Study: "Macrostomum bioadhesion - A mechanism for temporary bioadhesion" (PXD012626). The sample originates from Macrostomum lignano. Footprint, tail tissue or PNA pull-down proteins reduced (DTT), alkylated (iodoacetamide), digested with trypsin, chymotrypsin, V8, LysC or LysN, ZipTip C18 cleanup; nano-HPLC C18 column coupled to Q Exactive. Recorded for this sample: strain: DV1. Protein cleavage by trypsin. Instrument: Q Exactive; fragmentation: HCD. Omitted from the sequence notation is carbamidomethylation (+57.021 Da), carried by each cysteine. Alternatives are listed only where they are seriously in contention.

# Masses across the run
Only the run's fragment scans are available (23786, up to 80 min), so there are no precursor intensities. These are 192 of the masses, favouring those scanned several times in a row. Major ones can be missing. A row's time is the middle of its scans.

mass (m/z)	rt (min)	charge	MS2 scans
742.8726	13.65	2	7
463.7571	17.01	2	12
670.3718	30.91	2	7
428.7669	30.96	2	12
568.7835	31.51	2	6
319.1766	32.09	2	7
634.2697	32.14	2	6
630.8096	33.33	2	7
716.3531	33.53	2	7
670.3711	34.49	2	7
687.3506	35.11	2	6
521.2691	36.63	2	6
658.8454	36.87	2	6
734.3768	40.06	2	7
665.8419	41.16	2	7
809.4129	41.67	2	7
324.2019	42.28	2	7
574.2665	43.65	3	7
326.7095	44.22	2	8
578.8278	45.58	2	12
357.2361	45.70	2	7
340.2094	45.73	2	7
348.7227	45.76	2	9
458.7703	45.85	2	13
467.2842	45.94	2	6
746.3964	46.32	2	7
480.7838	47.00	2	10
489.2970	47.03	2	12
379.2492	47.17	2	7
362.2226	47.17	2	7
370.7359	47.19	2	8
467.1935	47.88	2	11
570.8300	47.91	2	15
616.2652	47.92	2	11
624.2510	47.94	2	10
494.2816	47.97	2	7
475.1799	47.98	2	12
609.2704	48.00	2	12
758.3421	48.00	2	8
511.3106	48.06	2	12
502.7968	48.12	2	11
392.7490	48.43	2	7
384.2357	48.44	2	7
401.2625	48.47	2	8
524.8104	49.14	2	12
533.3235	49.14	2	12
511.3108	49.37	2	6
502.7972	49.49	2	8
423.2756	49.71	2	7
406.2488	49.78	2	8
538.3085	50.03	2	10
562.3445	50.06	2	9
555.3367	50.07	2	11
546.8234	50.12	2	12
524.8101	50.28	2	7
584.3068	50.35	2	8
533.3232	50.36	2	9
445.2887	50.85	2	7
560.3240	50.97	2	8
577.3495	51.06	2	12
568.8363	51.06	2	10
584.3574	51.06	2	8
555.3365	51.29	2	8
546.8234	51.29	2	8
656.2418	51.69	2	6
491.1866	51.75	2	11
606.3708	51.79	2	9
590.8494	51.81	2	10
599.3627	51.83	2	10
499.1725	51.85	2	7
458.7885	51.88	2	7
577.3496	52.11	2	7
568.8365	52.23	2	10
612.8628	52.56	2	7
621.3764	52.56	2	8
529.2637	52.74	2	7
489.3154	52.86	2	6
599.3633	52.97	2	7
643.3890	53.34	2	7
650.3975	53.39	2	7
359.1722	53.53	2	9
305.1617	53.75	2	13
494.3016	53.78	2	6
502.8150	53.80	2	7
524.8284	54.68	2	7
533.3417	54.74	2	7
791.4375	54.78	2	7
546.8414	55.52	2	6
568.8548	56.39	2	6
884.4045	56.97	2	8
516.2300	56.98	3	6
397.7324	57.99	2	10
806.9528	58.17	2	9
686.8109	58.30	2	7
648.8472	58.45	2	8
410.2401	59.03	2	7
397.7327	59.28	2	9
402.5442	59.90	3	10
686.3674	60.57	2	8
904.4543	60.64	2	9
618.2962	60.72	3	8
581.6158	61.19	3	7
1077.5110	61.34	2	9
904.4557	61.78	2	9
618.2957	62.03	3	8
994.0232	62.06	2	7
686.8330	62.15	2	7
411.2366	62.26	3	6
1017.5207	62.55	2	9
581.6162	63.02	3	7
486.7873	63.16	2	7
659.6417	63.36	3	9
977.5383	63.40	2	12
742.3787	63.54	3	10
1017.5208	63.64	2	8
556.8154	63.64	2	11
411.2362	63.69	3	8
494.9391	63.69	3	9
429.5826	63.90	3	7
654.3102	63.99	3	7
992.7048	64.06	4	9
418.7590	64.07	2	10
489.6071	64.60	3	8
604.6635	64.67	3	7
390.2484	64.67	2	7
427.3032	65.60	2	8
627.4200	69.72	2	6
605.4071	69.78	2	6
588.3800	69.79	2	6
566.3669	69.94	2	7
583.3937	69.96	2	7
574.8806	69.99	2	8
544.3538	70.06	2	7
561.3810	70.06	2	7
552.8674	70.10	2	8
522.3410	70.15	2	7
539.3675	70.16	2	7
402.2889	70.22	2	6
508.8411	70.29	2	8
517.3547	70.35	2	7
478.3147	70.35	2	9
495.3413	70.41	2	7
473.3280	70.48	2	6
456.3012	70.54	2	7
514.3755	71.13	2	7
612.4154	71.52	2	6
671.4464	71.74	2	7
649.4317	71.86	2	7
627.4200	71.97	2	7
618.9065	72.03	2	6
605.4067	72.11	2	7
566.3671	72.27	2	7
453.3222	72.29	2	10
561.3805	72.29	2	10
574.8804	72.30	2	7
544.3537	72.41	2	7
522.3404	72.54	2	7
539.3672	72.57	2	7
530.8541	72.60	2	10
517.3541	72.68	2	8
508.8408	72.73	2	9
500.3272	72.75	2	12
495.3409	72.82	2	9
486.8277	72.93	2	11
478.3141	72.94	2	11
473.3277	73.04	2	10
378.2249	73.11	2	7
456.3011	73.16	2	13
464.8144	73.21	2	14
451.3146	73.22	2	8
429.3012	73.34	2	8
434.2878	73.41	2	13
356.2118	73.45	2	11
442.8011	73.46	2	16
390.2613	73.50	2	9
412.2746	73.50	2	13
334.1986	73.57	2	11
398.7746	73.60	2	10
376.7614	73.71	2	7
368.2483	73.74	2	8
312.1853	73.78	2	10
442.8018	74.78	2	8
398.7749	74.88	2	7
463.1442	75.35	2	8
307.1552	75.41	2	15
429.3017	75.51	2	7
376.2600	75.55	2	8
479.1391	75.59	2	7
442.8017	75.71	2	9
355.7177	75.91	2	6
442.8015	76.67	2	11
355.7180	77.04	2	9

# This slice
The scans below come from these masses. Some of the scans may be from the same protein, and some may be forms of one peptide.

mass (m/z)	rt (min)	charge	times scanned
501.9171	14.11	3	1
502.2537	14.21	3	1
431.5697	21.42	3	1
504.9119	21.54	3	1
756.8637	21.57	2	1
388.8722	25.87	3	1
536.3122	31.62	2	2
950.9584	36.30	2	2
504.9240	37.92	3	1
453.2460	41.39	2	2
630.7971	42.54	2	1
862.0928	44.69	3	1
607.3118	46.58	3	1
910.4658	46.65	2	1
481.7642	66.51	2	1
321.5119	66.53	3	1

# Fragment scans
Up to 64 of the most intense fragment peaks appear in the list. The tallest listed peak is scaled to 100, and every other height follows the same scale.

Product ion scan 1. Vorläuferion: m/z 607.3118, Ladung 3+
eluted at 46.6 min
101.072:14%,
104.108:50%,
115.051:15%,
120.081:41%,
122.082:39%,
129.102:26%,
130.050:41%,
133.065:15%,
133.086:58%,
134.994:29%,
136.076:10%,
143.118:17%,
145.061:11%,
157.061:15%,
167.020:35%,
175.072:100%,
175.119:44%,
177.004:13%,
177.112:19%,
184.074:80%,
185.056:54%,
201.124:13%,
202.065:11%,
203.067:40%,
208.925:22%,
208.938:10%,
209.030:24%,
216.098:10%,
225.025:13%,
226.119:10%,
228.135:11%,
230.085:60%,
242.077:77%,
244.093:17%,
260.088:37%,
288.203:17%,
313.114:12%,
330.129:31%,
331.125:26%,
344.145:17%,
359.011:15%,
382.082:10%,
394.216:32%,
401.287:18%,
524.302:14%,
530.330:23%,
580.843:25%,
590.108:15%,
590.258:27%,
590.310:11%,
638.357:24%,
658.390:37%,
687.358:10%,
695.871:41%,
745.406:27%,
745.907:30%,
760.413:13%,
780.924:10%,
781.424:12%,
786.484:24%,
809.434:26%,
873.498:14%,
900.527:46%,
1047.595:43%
ID: DSGAVDDLFNKQEILR (almost certain, 99%)
From: SH3 domain-containing protein (BOX15_Mlig018154g1, A0A267GU25)
Marked peaks: 101.072 (Q immonium) | 120.081 (F immonium) | 145.061 (SG internal) | 175.072 (a2) | 175.119 (y1) | 185.056 (b2-H2O) | 203.067 (b2) | 216.098 (SGA internal) | 228.135 (GAV internal) | 242.077 (b3-H2O) | 260.088 (b3) | 288.203 (y2) | 313.114 (b4-H2O) | 330.129 (VDD internal) | 331.125 (b4) | 344.145 (DDL internal) | 401.287 (y3) | 524.302 (y8++) | 530.330 (y4) | 580.843 (y9++) | 638.357 (y10++) | 658.390 (y5) | 687.358 (y11-NH3++) | 695.871 (y11++) | 745.406 (y12++) | 745.907 (y12++ iso1) | 780.924 (y13++) | 781.424 (y13++ iso1) | 786.484 (y6) | 809.434 (y14++) | 900.527 (y7) | 1047.595 (y8)

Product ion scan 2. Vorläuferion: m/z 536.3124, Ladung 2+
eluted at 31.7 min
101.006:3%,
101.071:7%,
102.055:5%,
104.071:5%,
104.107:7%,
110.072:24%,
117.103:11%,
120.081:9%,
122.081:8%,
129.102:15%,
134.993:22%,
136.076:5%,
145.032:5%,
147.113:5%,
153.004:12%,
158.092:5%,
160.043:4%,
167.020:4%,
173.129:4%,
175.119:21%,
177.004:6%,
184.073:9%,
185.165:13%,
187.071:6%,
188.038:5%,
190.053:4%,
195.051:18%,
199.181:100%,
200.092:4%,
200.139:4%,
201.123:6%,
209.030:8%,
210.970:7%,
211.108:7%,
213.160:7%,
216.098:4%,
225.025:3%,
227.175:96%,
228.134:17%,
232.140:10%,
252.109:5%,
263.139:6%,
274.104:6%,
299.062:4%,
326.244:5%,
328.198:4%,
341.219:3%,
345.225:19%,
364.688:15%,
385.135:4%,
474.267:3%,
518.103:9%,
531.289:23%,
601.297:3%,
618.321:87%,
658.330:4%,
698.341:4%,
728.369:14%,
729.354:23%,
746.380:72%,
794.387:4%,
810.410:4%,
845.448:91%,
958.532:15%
ID: ILVQSGELGR (almost certain, 99%)
From: SH3 domain-containing protein (BOX15_Mlig018154g1, A0A267GU25)
Marked peaks: 101.071 (Q immonium) | 102.055 (E immonium) | 158.092 (y1-NH3) | 175.119 (y1) | 185.165 (LV-CO internal) | 187.071 (GE internal) | 199.181 (a2) | 200.139 (VQ-CO internal) | 213.160 (LV internal) | 216.098 (QS internal) | 227.175 (b2) | 228.134 (VQ internal) | 232.140 (y2) | 274.104 (SGE internal) | 326.244 (b3) | 328.198 (y3-NH3) | 341.219 (LVQ internal) | 345.225 (y3) | 364.688 (y7-H2O++) | 474.267 (y4) | 531.289 (y5) | 601.297 (y6-NH3) | 618.321 (y6) | 728.369 (y7-H2O) | 729.354 (y7-NH3) | 746.380 (y7) | 845.448 (y8) | 958.532 (y9)

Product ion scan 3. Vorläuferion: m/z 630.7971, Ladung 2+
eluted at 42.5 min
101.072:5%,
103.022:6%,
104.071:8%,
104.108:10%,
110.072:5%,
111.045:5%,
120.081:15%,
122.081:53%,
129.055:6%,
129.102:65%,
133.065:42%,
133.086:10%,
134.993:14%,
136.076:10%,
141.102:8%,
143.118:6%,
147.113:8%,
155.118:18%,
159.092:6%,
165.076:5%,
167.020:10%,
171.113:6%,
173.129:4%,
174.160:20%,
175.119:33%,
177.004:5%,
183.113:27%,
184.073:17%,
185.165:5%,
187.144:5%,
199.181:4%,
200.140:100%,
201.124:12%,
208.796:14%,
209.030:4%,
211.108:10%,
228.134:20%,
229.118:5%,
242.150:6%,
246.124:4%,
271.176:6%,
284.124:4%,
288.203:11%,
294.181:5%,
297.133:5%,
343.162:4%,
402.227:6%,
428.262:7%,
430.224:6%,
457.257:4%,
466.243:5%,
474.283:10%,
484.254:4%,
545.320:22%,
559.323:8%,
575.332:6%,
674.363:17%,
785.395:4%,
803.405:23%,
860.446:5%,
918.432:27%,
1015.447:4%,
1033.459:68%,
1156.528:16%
ID: NLDDEEAWIR (almost certain, 99%)
From: SH3 domain-containing protein (BOX15_Mlig018154g1, A0A267GU25)
Marked peaks: 159.092 (W immonium) | 175.119 (y1) | 200.140 (a2) | 201.124 (LD-CO internal) | 211.108 (b2-NH3) | 228.134 (b2) | 229.118 (LD internal) | 271.176 (y2-NH3) | 288.203 (y2) | 343.162 (b3) | 457.257 (y3-NH3) | 474.283 (y3) | 545.320 (y4) | 674.363 (y5) | 785.395 (y6-H2O) | 803.405 (y6) | 918.432 (y7) | 1015.447 (y8-H2O) | 1033.459 (y8)

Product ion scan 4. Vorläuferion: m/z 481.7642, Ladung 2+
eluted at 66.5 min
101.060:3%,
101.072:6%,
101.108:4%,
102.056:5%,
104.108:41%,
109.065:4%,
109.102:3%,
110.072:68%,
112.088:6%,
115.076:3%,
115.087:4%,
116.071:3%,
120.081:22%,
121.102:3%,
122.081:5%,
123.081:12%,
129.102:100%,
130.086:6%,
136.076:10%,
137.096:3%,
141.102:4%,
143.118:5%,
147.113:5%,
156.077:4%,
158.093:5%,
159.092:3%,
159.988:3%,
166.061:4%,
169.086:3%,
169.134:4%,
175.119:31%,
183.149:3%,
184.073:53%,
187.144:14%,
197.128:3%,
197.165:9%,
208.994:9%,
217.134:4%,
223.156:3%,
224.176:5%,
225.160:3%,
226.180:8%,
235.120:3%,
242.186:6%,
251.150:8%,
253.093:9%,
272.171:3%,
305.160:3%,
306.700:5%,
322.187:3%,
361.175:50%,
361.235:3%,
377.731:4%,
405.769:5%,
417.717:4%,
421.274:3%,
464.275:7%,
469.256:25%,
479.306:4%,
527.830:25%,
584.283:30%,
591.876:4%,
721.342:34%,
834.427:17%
ID: KLHDFFR (almost certain, 99%)
From: SH3 domain-containing protein (BOX15_Mlig018154g1, A0A267GU25)
Marked peaks: 101.108 (a1) | 110.072 (H immonium) | 112.088 (R-NH3 immonium) | 120.081 (F immonium) | 158.093 (y1-NH3) | 175.119 (y1) | 223.156 (LH-CO internal) | 224.176 (b2-H2O) | 225.160 (b2-NH3) | 242.186 (b2) | 251.150 (LH internal) | 253.093 (HD internal) | 305.160 (y2-NH3) | 322.187 (y2) | 361.175 (y5++) | 361.235 (b3-H2O) | 417.717 (y6++) | 469.256 (y3) | 584.283 (y4) | 721.342 (y5) | 834.427 (y6)

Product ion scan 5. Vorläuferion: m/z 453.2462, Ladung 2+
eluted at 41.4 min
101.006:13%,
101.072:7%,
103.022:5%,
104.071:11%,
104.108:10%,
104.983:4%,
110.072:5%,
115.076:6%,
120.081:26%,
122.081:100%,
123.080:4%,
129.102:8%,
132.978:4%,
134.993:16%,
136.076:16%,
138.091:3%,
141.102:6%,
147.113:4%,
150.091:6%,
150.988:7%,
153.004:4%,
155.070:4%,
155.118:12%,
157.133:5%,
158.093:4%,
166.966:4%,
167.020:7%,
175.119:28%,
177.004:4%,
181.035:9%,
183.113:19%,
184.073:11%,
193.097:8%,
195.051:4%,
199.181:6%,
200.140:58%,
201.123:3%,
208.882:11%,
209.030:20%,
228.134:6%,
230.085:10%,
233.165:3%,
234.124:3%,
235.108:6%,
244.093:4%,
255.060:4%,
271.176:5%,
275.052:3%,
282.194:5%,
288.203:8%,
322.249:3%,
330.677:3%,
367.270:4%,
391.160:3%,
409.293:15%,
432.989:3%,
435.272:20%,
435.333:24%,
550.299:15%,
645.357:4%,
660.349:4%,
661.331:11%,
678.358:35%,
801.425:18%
ID: NLQDFIR (almost certain, 99%)
From: SH3 domain-containing protein (BOX15_Mlig018154g1, A0A267GU25)
Marked peaks: 101.072 (Q immonium) | 120.081 (F immonium) | 158.093 (y1-NH3) | 175.119 (y1) | 200.140 (a2) | 228.134 (b2) | 271.176 (y2-NH3) | 288.203 (y2) | 330.677 (y5-H2O++) | 391.160 (QDF internal) | 435.272 (y3) | 550.299 (y4) | 660.349 (y5-H2O) | 661.331 (y5-NH3) | 678.358 (y5)

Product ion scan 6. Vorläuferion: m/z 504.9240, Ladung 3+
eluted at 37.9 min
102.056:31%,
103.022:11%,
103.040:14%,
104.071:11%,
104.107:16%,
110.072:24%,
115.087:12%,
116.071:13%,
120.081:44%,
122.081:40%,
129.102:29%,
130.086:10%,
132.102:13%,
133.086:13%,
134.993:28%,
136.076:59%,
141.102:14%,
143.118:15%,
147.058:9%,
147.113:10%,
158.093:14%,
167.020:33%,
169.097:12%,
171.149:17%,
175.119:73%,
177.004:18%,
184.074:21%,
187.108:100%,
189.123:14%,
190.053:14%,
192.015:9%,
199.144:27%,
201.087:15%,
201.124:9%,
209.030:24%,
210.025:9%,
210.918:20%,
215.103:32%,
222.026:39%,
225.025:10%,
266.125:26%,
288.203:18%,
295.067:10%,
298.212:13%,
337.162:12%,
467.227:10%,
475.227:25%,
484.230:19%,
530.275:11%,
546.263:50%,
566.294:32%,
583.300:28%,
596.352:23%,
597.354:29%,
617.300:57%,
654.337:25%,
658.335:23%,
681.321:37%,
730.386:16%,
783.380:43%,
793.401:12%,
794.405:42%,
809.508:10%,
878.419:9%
ID: HQAFVAELAANADR (almost certain, 99%)
From: SH3 domain-containing protein (BOX15_Mlig018154g1, A0A267GU25)
Marked peaks: 102.056 (E immonium) | 110.072 (H immonium) | 120.081 (F immonium) | 158.093 (y1-NH3) | 175.119 (y1) | 266.125 (b2) | 337.162 (b3) | 475.227 (y4) | 484.230 (b4) | 546.263 (y5) | 583.300 (b5) | 617.300 (y6) | 654.337 (b6) | 730.386 (y7) | 783.380 (b7)

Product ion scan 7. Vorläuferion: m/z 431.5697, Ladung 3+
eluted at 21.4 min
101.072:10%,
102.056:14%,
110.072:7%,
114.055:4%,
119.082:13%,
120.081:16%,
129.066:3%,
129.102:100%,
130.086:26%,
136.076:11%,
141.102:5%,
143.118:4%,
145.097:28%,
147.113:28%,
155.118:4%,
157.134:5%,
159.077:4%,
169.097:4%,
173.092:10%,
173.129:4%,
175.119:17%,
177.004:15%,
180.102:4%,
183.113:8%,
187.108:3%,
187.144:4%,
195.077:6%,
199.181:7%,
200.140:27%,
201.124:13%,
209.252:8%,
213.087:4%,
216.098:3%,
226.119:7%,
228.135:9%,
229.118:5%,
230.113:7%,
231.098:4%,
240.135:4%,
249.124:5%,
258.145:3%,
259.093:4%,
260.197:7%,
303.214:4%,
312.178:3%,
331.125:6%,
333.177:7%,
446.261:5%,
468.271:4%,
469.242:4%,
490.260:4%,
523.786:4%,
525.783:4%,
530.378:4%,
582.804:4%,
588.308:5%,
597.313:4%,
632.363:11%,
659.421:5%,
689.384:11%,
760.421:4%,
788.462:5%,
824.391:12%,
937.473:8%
ID: KNLINDRYEK (almost certain, 99%)
From: SH3 domain-containing protein (BOX15_Mlig018154g1, A0A267GU25)
Marked peaks: 102.056 (E immonium) | 129.102 (y1-H2O) | 130.086 (y1-NH3) | 136.076 (Y immonium) | 147.113 (y1) | 226.119 (b2-NH3) | 258.145 (y2-H2O) | 469.242 (y7++) | 525.783 (y8++) | 582.804 (y9++) | 824.391 (y6) | 937.473 (y7)
Likely also present: TQSVLGEK (2+), giving 230.113 (b2) | 333.177 (y3) | 446.261 (y4) | 632.363 (y6) | 760.421 (y7)

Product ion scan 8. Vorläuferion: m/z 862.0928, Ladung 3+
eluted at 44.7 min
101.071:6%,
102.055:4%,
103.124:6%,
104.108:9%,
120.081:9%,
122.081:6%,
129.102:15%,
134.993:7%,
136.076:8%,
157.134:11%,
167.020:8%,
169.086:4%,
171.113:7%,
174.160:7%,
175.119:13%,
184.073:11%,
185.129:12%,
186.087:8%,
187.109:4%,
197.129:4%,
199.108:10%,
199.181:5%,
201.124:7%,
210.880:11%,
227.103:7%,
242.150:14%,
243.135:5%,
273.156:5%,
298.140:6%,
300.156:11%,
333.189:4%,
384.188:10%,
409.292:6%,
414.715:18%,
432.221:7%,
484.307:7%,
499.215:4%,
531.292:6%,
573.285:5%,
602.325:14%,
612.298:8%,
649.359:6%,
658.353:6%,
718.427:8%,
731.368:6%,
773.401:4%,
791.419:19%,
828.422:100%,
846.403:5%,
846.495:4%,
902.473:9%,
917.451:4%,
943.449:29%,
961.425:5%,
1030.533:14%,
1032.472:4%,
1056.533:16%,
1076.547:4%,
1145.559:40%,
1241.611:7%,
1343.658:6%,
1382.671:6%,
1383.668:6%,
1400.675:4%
ID: IADLDRFAQDPTGQLDPEAVQER (almost certain, 99%)
From: SH3 domain-containing protein (BOX15_Mlig018154g1, A0A267GU25)
Marked peaks: 101.071 (Q immonium) | 102.055 (E immonium) | 120.081 (F immonium) | 157.134 (a2) | 171.113 (AV internal) | 175.119 (y1) | 185.129 (b2) | 186.087 (GQ internal) | 199.108 (PT internal) | 227.103 (PE internal) | 242.150 (QL internal) | 298.140 (PEA internal) | 300.156 (b3) | 384.188 (PTGQ internal) | 414.715 (y7++) | 432.221 (y3) | 531.292 (y4) | 573.285 (b10++) | 602.325 (y5) | 612.298 (y11-H2O++) | 731.368 (y6) | 828.422 (y7) | 902.473 (b8) | 943.449 (y8) | 1030.533 (b9) | 1056.533 (y9) | 1145.559 (b10) | 1241.611 (y11) | 1343.658 (b12) | 1382.671 (b13-H2O) | 1383.668 (b13-H2O iso1) | 1400.675 (b13)

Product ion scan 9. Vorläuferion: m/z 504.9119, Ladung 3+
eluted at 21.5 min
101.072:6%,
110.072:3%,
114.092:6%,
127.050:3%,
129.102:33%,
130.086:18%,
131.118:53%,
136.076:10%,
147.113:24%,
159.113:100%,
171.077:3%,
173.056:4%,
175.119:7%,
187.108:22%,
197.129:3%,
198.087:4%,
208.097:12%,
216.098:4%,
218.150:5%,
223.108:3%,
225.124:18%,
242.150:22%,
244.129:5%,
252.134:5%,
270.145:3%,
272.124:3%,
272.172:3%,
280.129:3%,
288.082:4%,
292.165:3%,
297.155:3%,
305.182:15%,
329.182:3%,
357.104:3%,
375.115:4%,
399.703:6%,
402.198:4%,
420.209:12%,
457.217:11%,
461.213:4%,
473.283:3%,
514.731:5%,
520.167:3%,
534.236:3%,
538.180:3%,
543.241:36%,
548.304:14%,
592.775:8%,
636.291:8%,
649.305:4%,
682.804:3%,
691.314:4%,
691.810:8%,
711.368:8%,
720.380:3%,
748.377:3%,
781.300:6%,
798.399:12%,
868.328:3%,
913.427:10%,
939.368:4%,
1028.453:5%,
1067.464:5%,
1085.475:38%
ID: LQSVGDDSYKDSAK (almost certain, 99%)
From: SH3 domain-containing protein (BOX15_Mlig018154g1, A0A267GU25)
Marked peaks: 101.072 (Q immonium) | 129.102 (y1-H2O) | 130.086 (y1-NH3) | 136.076 (Y immonium) | 147.113 (y1) | 159.113 (SV-CO internal) | 173.056 (GD internal) | 187.108 (SV internal) | 198.087 (QS-H2O internal) | 216.098 (QS internal) | 218.150 (y2) | 225.124 (b2-NH3) | 242.150 (b2) | 244.129 (KD internal) | 272.124 (VGD internal) | 288.082 (GDD internal) | 292.165 (YK internal) | 305.182 (y3) | 329.182 (b3) | 375.115 (GDDS internal) | 399.703 (y7++) | 402.198 (y4-H2O) | 420.209 (y4) | 457.217 (y8++) | 514.731 (y9++) | 534.236 (y10-H2O++) | 543.241 (y10++) | 548.304 (y5) | 592.775 (y11++) | 636.291 (y12++) | 691.314 (y13-H2O++) | 691.810 (y13-NH3++) | 711.368 (y6) | 798.399 (y7) | 913.427 (y8) | 1028.453 (y9) | 1067.464 (y10-H2O) | 1085.475 (y10)

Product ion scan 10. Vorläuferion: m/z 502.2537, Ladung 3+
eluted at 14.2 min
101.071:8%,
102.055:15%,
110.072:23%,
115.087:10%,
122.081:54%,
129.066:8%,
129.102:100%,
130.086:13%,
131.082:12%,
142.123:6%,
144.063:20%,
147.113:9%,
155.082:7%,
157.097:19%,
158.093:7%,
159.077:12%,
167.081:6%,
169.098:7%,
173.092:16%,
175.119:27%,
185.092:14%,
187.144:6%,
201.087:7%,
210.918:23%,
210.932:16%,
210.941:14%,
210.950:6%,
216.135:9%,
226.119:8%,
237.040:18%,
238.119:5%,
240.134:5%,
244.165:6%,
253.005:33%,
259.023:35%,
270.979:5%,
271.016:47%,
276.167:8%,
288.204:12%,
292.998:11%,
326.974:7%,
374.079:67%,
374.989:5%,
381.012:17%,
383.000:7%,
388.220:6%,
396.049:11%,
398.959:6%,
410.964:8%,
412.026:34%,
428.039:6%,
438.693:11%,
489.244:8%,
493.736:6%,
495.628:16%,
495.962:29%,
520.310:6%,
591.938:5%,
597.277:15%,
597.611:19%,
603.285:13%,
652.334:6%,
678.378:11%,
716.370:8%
ID: AEDKSEKLNEANR picked at isotope +1 (highly likely, 85%); none of these (less likely, 15%)
From: SH3 domain-containing protein (BOX15_Mlig018154g1, A0A267GU25)
Marked peaks: 102.055 (E immonium) | 158.093 (y1-NH3) | 173.092 (a2) | 175.119 (y1) | 201.087 (b2) | 489.244 (y4) | 603.285 (y5) | 652.334 (y11++) | 716.370 (y6)

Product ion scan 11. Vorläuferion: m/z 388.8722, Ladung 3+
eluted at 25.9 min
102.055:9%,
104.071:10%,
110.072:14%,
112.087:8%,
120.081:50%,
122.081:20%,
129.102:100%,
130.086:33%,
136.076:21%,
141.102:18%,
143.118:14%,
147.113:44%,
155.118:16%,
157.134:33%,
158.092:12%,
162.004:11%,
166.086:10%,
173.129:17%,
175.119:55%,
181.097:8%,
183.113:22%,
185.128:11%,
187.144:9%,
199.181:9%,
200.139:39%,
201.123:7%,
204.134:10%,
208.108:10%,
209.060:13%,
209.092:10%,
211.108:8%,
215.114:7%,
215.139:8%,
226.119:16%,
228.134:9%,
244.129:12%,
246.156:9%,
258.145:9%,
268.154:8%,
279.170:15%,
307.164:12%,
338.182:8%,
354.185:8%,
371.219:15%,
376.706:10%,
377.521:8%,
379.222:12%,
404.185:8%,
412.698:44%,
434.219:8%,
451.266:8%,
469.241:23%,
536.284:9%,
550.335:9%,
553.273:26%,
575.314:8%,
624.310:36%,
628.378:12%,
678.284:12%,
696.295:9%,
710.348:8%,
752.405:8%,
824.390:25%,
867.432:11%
Compared with scan 7, this peptide measures about 128.09 Da lighter. Recurring here: scan 7's y1, y6 and y7++.
ID: NLINDRYEK (almost certain, 99%)
From: SH3 domain-containing protein (BOX15_Mlig018154g1, A0A267GU25)
Marked peaks: 102.055 (E immonium) | 112.087 (R-NH3 immonium) | 129.102 (y1-H2O) | 130.086 (y1-NH3) | 136.076 (Y immonium) | 147.113 (y1) | 200.139 (a2) | 211.108 (b2-NH3) | 228.134 (b2) | 258.145 (y2-H2O) | 404.185 (y6-NH3++) | 412.698 (y6++) | 469.241 (y7++) | 710.348 (y5) | 824.390 (y6)

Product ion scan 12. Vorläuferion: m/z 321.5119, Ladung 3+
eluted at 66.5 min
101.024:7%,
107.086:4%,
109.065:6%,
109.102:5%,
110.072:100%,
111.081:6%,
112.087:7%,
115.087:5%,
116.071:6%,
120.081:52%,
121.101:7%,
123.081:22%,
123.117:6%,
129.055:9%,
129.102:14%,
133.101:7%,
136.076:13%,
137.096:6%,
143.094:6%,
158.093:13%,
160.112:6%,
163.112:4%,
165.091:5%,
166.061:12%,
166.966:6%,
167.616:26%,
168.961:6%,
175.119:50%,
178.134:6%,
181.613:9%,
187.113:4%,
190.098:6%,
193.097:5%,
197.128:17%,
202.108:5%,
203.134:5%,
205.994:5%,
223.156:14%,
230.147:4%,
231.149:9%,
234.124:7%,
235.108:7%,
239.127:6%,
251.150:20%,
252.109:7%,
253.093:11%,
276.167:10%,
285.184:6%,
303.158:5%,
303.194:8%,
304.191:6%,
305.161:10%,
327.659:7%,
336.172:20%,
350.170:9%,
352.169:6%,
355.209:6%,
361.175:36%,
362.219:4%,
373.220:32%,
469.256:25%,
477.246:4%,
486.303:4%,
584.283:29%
The same neutral mass as scan 4, at another charge and at about the same time. The peaks in common include scan 4's y1, y3, y4 and y5++.
ID: KLHDFFR (almost certain, 98%)
From: SH3 domain-containing protein (BOX15_Mlig018154g1, A0A267GU25)
Marked peaks: 110.072 (H immonium) | 112.087 (R-NH3 immonium) | 120.081 (F immonium) | 158.093 (y1-NH3) | 175.119 (y1) | 181.613 (b3-NH3++) | 223.156 (LH-CO internal) | 239.127 (b4-NH3++) | 251.150 (LH internal) | 253.093 (HD internal) | 305.161 (y2-NH3) | 352.169 (y5-H2O++) | 361.175 (y5++) | 362.219 (b3-NH3) | 469.256 (y3) | 477.246 (b4-NH3) | 584.283 (y4)

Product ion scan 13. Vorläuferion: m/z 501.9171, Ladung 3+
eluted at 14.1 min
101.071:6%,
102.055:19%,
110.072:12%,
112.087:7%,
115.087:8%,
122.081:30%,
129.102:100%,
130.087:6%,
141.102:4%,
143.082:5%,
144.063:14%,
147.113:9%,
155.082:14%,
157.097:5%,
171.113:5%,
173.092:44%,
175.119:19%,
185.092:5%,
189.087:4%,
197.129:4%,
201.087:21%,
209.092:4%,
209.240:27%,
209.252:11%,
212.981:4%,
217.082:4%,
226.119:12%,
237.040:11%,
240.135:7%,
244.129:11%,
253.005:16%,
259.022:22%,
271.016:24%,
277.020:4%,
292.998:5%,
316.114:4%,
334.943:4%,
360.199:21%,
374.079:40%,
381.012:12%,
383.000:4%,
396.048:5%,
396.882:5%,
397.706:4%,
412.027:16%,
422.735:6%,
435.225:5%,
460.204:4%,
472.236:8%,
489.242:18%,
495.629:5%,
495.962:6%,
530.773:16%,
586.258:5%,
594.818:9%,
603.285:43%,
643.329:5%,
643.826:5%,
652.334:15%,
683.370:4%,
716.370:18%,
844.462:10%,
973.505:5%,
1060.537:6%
ID: AEDKSEKLNEANR (almost certain, 99%)
From: SH3 domain-containing protein (BOX15_Mlig018154g1, A0A267GU25)
Marked peaks: 102.055 (E immonium) | 112.087 (R-NH3 immonium) | 173.092 (a2) | 175.119 (y1) | 201.087 (b2) | 316.114 (b3) | 360.199 (y3) | 396.882 (y10+++) | 422.735 (y7++) | 435.225 (y11+++) | 460.204 (EDKS internal) | 489.242 (y4) | 530.773 (y9++) | 586.258 (y5-NH3) | 594.818 (y10++) | 603.285 (y5) | 643.329 (y11-H2O++) | 643.826 (y11-NH3++) | 652.334 (y11++) | 716.370 (y6) | 844.462 (y7) | 973.505 (y8) | 1060.537 (y9)

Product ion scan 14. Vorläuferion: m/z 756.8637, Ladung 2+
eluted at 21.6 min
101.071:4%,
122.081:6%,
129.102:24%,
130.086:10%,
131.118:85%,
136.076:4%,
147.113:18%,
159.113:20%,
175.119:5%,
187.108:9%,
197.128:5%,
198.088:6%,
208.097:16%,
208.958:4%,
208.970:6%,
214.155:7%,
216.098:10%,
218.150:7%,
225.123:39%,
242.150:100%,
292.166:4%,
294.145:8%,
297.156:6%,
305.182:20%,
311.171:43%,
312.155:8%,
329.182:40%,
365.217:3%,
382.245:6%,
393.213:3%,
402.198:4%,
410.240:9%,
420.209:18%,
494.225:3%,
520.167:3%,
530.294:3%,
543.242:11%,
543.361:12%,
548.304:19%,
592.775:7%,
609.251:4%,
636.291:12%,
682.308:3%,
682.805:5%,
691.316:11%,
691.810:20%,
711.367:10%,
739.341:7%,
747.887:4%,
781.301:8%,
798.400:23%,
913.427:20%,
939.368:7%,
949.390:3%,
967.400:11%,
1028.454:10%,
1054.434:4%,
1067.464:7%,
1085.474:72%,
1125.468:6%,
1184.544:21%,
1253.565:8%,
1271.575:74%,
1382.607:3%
The same neutral mass as scan 9, in a different charge state and at about the same time. Shared peaks include that scan's y6, y7, y8, y9, y10, y10++, y11++ and y12++.
ID: LQSVGDDSYKDSAK (almost certain, 99%)
From: SH3 domain-containing protein (BOX15_Mlig018154g1, A0A267GU25)
Marked peaks: 101.071 (Q immonium) | 129.102 (y1-H2O) | 130.086 (y1-NH3) | 136.076 (Y immonium) | 147.113 (y1) | 159.113 (SV-CO internal) | 187.108 (SV internal) | 198.088 (QS-H2O internal) | 214.155 (a2) | 216.098 (QS internal) | 218.150 (y2) | 225.123 (b2-NH3) | 242.150 (b2) | 292.166 (YK internal) | 305.182 (y3) | 311.171 (b3-H2O) | 312.155 (b3-NH3) | 329.182 (b3) | 402.198 (y4-H2O) | 410.240 (b4-H2O) | 420.209 (y4) | 494.225 (DSYK internal) | 530.294 (y5-H2O) | 543.242 (y10++) | 548.304 (y5) | 592.775 (y11++) | 636.291 (y12++) | 691.316 (y13-H2O++) | 691.810 (y13-NH3++) | 711.367 (y6) | 798.400 (y7) | 913.427 (y8) | 1028.454 (y9) | 1067.464 (y10-H2O) | 1085.474 (y10) | 1184.544 (y11) | 1253.565 (y12-H2O) | 1271.575 (y12) | 1382.607 (y13-NH3)

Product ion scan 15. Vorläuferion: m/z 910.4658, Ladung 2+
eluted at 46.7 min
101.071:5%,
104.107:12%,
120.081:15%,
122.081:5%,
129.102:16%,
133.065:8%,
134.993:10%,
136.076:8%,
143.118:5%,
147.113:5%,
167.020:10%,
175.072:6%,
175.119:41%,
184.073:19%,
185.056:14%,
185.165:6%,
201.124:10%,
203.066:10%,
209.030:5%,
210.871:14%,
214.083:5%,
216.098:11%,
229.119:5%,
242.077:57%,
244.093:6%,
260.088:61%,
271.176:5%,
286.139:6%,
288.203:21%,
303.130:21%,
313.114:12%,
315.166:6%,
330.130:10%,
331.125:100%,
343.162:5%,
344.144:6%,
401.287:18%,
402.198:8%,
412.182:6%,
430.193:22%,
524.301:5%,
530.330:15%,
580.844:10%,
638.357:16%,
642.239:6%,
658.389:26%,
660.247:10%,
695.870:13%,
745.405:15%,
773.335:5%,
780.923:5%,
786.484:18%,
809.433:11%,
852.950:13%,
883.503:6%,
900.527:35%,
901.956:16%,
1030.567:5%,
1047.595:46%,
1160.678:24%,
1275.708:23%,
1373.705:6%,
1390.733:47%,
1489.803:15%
Same neutral mass as scan 1, in a different charge state and at about the same time. The peaks in common include scan 1's y8, y8++, y9++, y10++, y11++, y12++, y13++ and y14++.
ID: DSGAVDDLFNKQEILR (almost certain, 99%)
From: SH3 domain-containing protein (BOX15_Mlig018154g1, A0A267GU25)
Marked peaks: 101.071 (Q immonium) | 120.081 (F immonium) | 175.072 (a2) | 175.119 (y1) | 185.056 (b2-H2O) | 201.124 (DL-CO internal) | 203.066 (b2) | 216.098 (SGA internal) | 229.119 (DL internal) | 242.077 (b3-H2O) | 260.088 (b3) | 271.176 (y2-NH3) | 286.139 (AVD internal) | 288.203 (y2) | 303.130 (a4) | 313.114 (b4-H2O) | 315.166 (SGAV internal) | 330.130 (VDD internal) | 331.125 (b4) | 343.162 (GAVD internal) | 344.144 (DDL internal) | 401.287 (y3) | 402.198 (a5) | 412.182 (b5-H2O) | 430.193 (b5) | 524.301 (y8++) | 530.330 (y4) | 580.844 (y9++) | 638.357 (y10++) | 642.239 (b7-H2O) | 658.389 (y5) | 660.247 (b7) | 695.870 (y11++) | 745.405 (y12++) | 773.335 (b8) | 780.923 (y13++) | 786.484 (y6) | 809.433 (y14++) | 852.950 (y15++) | 883.503 (y7-NH3) | 900.527 (y7) | 901.956 (prec-NH3++) | 1030.567 (y8-NH3) | 1047.595 (y8) | 1160.678 (y9) | 1275.708 (y10) | 1373.705 (y11-NH3) | 1390.733 (y11) | 1489.803 (y12)

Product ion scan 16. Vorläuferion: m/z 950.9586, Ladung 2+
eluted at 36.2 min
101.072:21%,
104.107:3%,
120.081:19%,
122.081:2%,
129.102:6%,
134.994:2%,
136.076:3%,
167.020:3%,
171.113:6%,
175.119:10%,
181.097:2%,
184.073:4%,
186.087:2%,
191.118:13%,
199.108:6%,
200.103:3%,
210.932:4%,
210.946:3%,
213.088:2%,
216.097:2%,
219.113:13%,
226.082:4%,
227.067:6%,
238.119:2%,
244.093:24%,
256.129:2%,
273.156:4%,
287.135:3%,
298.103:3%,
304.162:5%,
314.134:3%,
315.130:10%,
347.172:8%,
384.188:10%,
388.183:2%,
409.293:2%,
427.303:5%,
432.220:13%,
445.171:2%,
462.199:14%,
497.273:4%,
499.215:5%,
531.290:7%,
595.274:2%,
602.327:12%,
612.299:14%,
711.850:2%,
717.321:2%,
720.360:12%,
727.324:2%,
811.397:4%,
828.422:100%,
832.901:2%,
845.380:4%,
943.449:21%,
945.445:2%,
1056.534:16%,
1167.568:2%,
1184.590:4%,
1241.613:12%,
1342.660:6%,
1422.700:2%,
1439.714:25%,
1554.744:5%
Against scan 8, the neutral mass is about 683.35 Da lighter. Recurring here: that scan's y1, y3, y4, y5, y7, y8, y9 and y11. Shifted by that mass: scan 8's b8 to 219.113 (b2 here), b9 to 347.172 (b3 here), b10 to 462.199 (b4 here), b13 to 717.321 (b7 here).
ID: FAQDPTGQLDPEAVQER (almost certain, 99%)
From: SH3 domain-containing protein (BOX15_Mlig018154g1, A0A267GU25)
Marked peaks: 101.072 (Q immonium) | 120.081 (F immonium) | 171.113 (AV internal) | 175.119 (y1) | 181.097 (PT-H2O internal) | 186.087 (GQ internal) | 191.118 (a2) | 199.108 (PT internal) | 200.103 (AQ internal) | 213.088 (DP internal) | 216.097 (QD-CO internal) | 219.113 (b2) | 238.119 (PTG-H2O internal) | 244.093 (QD internal) | 256.129 (PTG internal) | 287.135 (y2-NH3) | 304.162 (y2) | 314.134 (DPT internal) | 315.130 (AQD internal) | 347.172 (b3) | 384.188 (PTGQ internal) | 432.220 (y3) | 445.171 (b4-NH3) | 462.199 (b4) | 497.273 (PTGQL internal) | 531.290 (y4) | 602.327 (y5) | 612.299 (y11-H2O++) | 711.850 (y13-NH3++) | 717.321 (b7) | 720.360 (y13++) | 811.397 (y7-NH3) | 828.422 (y7) | 832.901 (y15-H2O++) | 845.380 (b8) | 943.449 (y8) | 1056.534 (y9) | 1167.568 (y10-NH3) | 1184.590 (y10) | 1241.613 (y11) | 1342.660 (y12) | 1439.714 (y13) | 1554.744 (y14)

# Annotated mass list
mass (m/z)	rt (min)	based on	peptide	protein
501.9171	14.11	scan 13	AEDKSEKLNEANR	SH3 domain-containing protein (A0A267GU25)
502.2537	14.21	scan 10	AEDKSEKLNEANR picked at isotope +1	SH3 domain-containing protein (A0A267GU25)
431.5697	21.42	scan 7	KNLINDRYEK	SH3 domain-containing protein (A0A267GU25)
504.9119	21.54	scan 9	LQSVGDDSYKDSAK	SH3 domain-containing protein (A0A267GU25)
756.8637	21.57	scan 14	LQSVGDDSYKDSAK	SH3 domain-containing protein (A0A267GU25)
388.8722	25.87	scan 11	NLINDRYEK	SH3 domain-containing protein (A0A267GU25)
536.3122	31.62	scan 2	ILVQSGELGR	SH3 domain-containing protein (A0A267GU25)
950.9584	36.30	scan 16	FAQDPTGQLDPEAVQER	SH3 domain-containing protein (A0A267GU25)
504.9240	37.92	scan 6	HQAFVAELAANADR	SH3 domain-containing protein (A0A267GU25)
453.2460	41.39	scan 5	NLQDFIR	SH3 domain-containing protein (A0A267GU25)
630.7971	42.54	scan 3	NLDDEEAWIR	SH3 domain-containing protein (A0A267GU25)
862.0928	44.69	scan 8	IADLDRFAQDPTGQLDPEAVQER	SH3 domain-containing protein (A0A267GU25)
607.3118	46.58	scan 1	DSGAVDDLFNKQEILR	SH3 domain-containing protein (A0A267GU25)
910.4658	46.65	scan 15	DSGAVDDLFNKQEILR	SH3 domain-containing protein (A0A267GU25)
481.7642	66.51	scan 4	KLHDFFR	SH3 domain-containing protein (A0A267GU25)
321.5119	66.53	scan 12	KLHDFFR	SH3 domain-containing protein (A0A267GU25)

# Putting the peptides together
- Scans 1, 2, 3, 4, 5, 6, 7, 8, 9, 10, 11, 12, 13, 14, 15 and 16: 12 peptides of SH3 domain-containing protein (BOX15_Mlig018154g1, A0A267GU25). These scans cover residues 1498-1504, 1517-1530, 1541-1554, 1596-1608, 1638-1653, 1663-1695, 1712-1728 and 1732-1741 of its 2416 residues.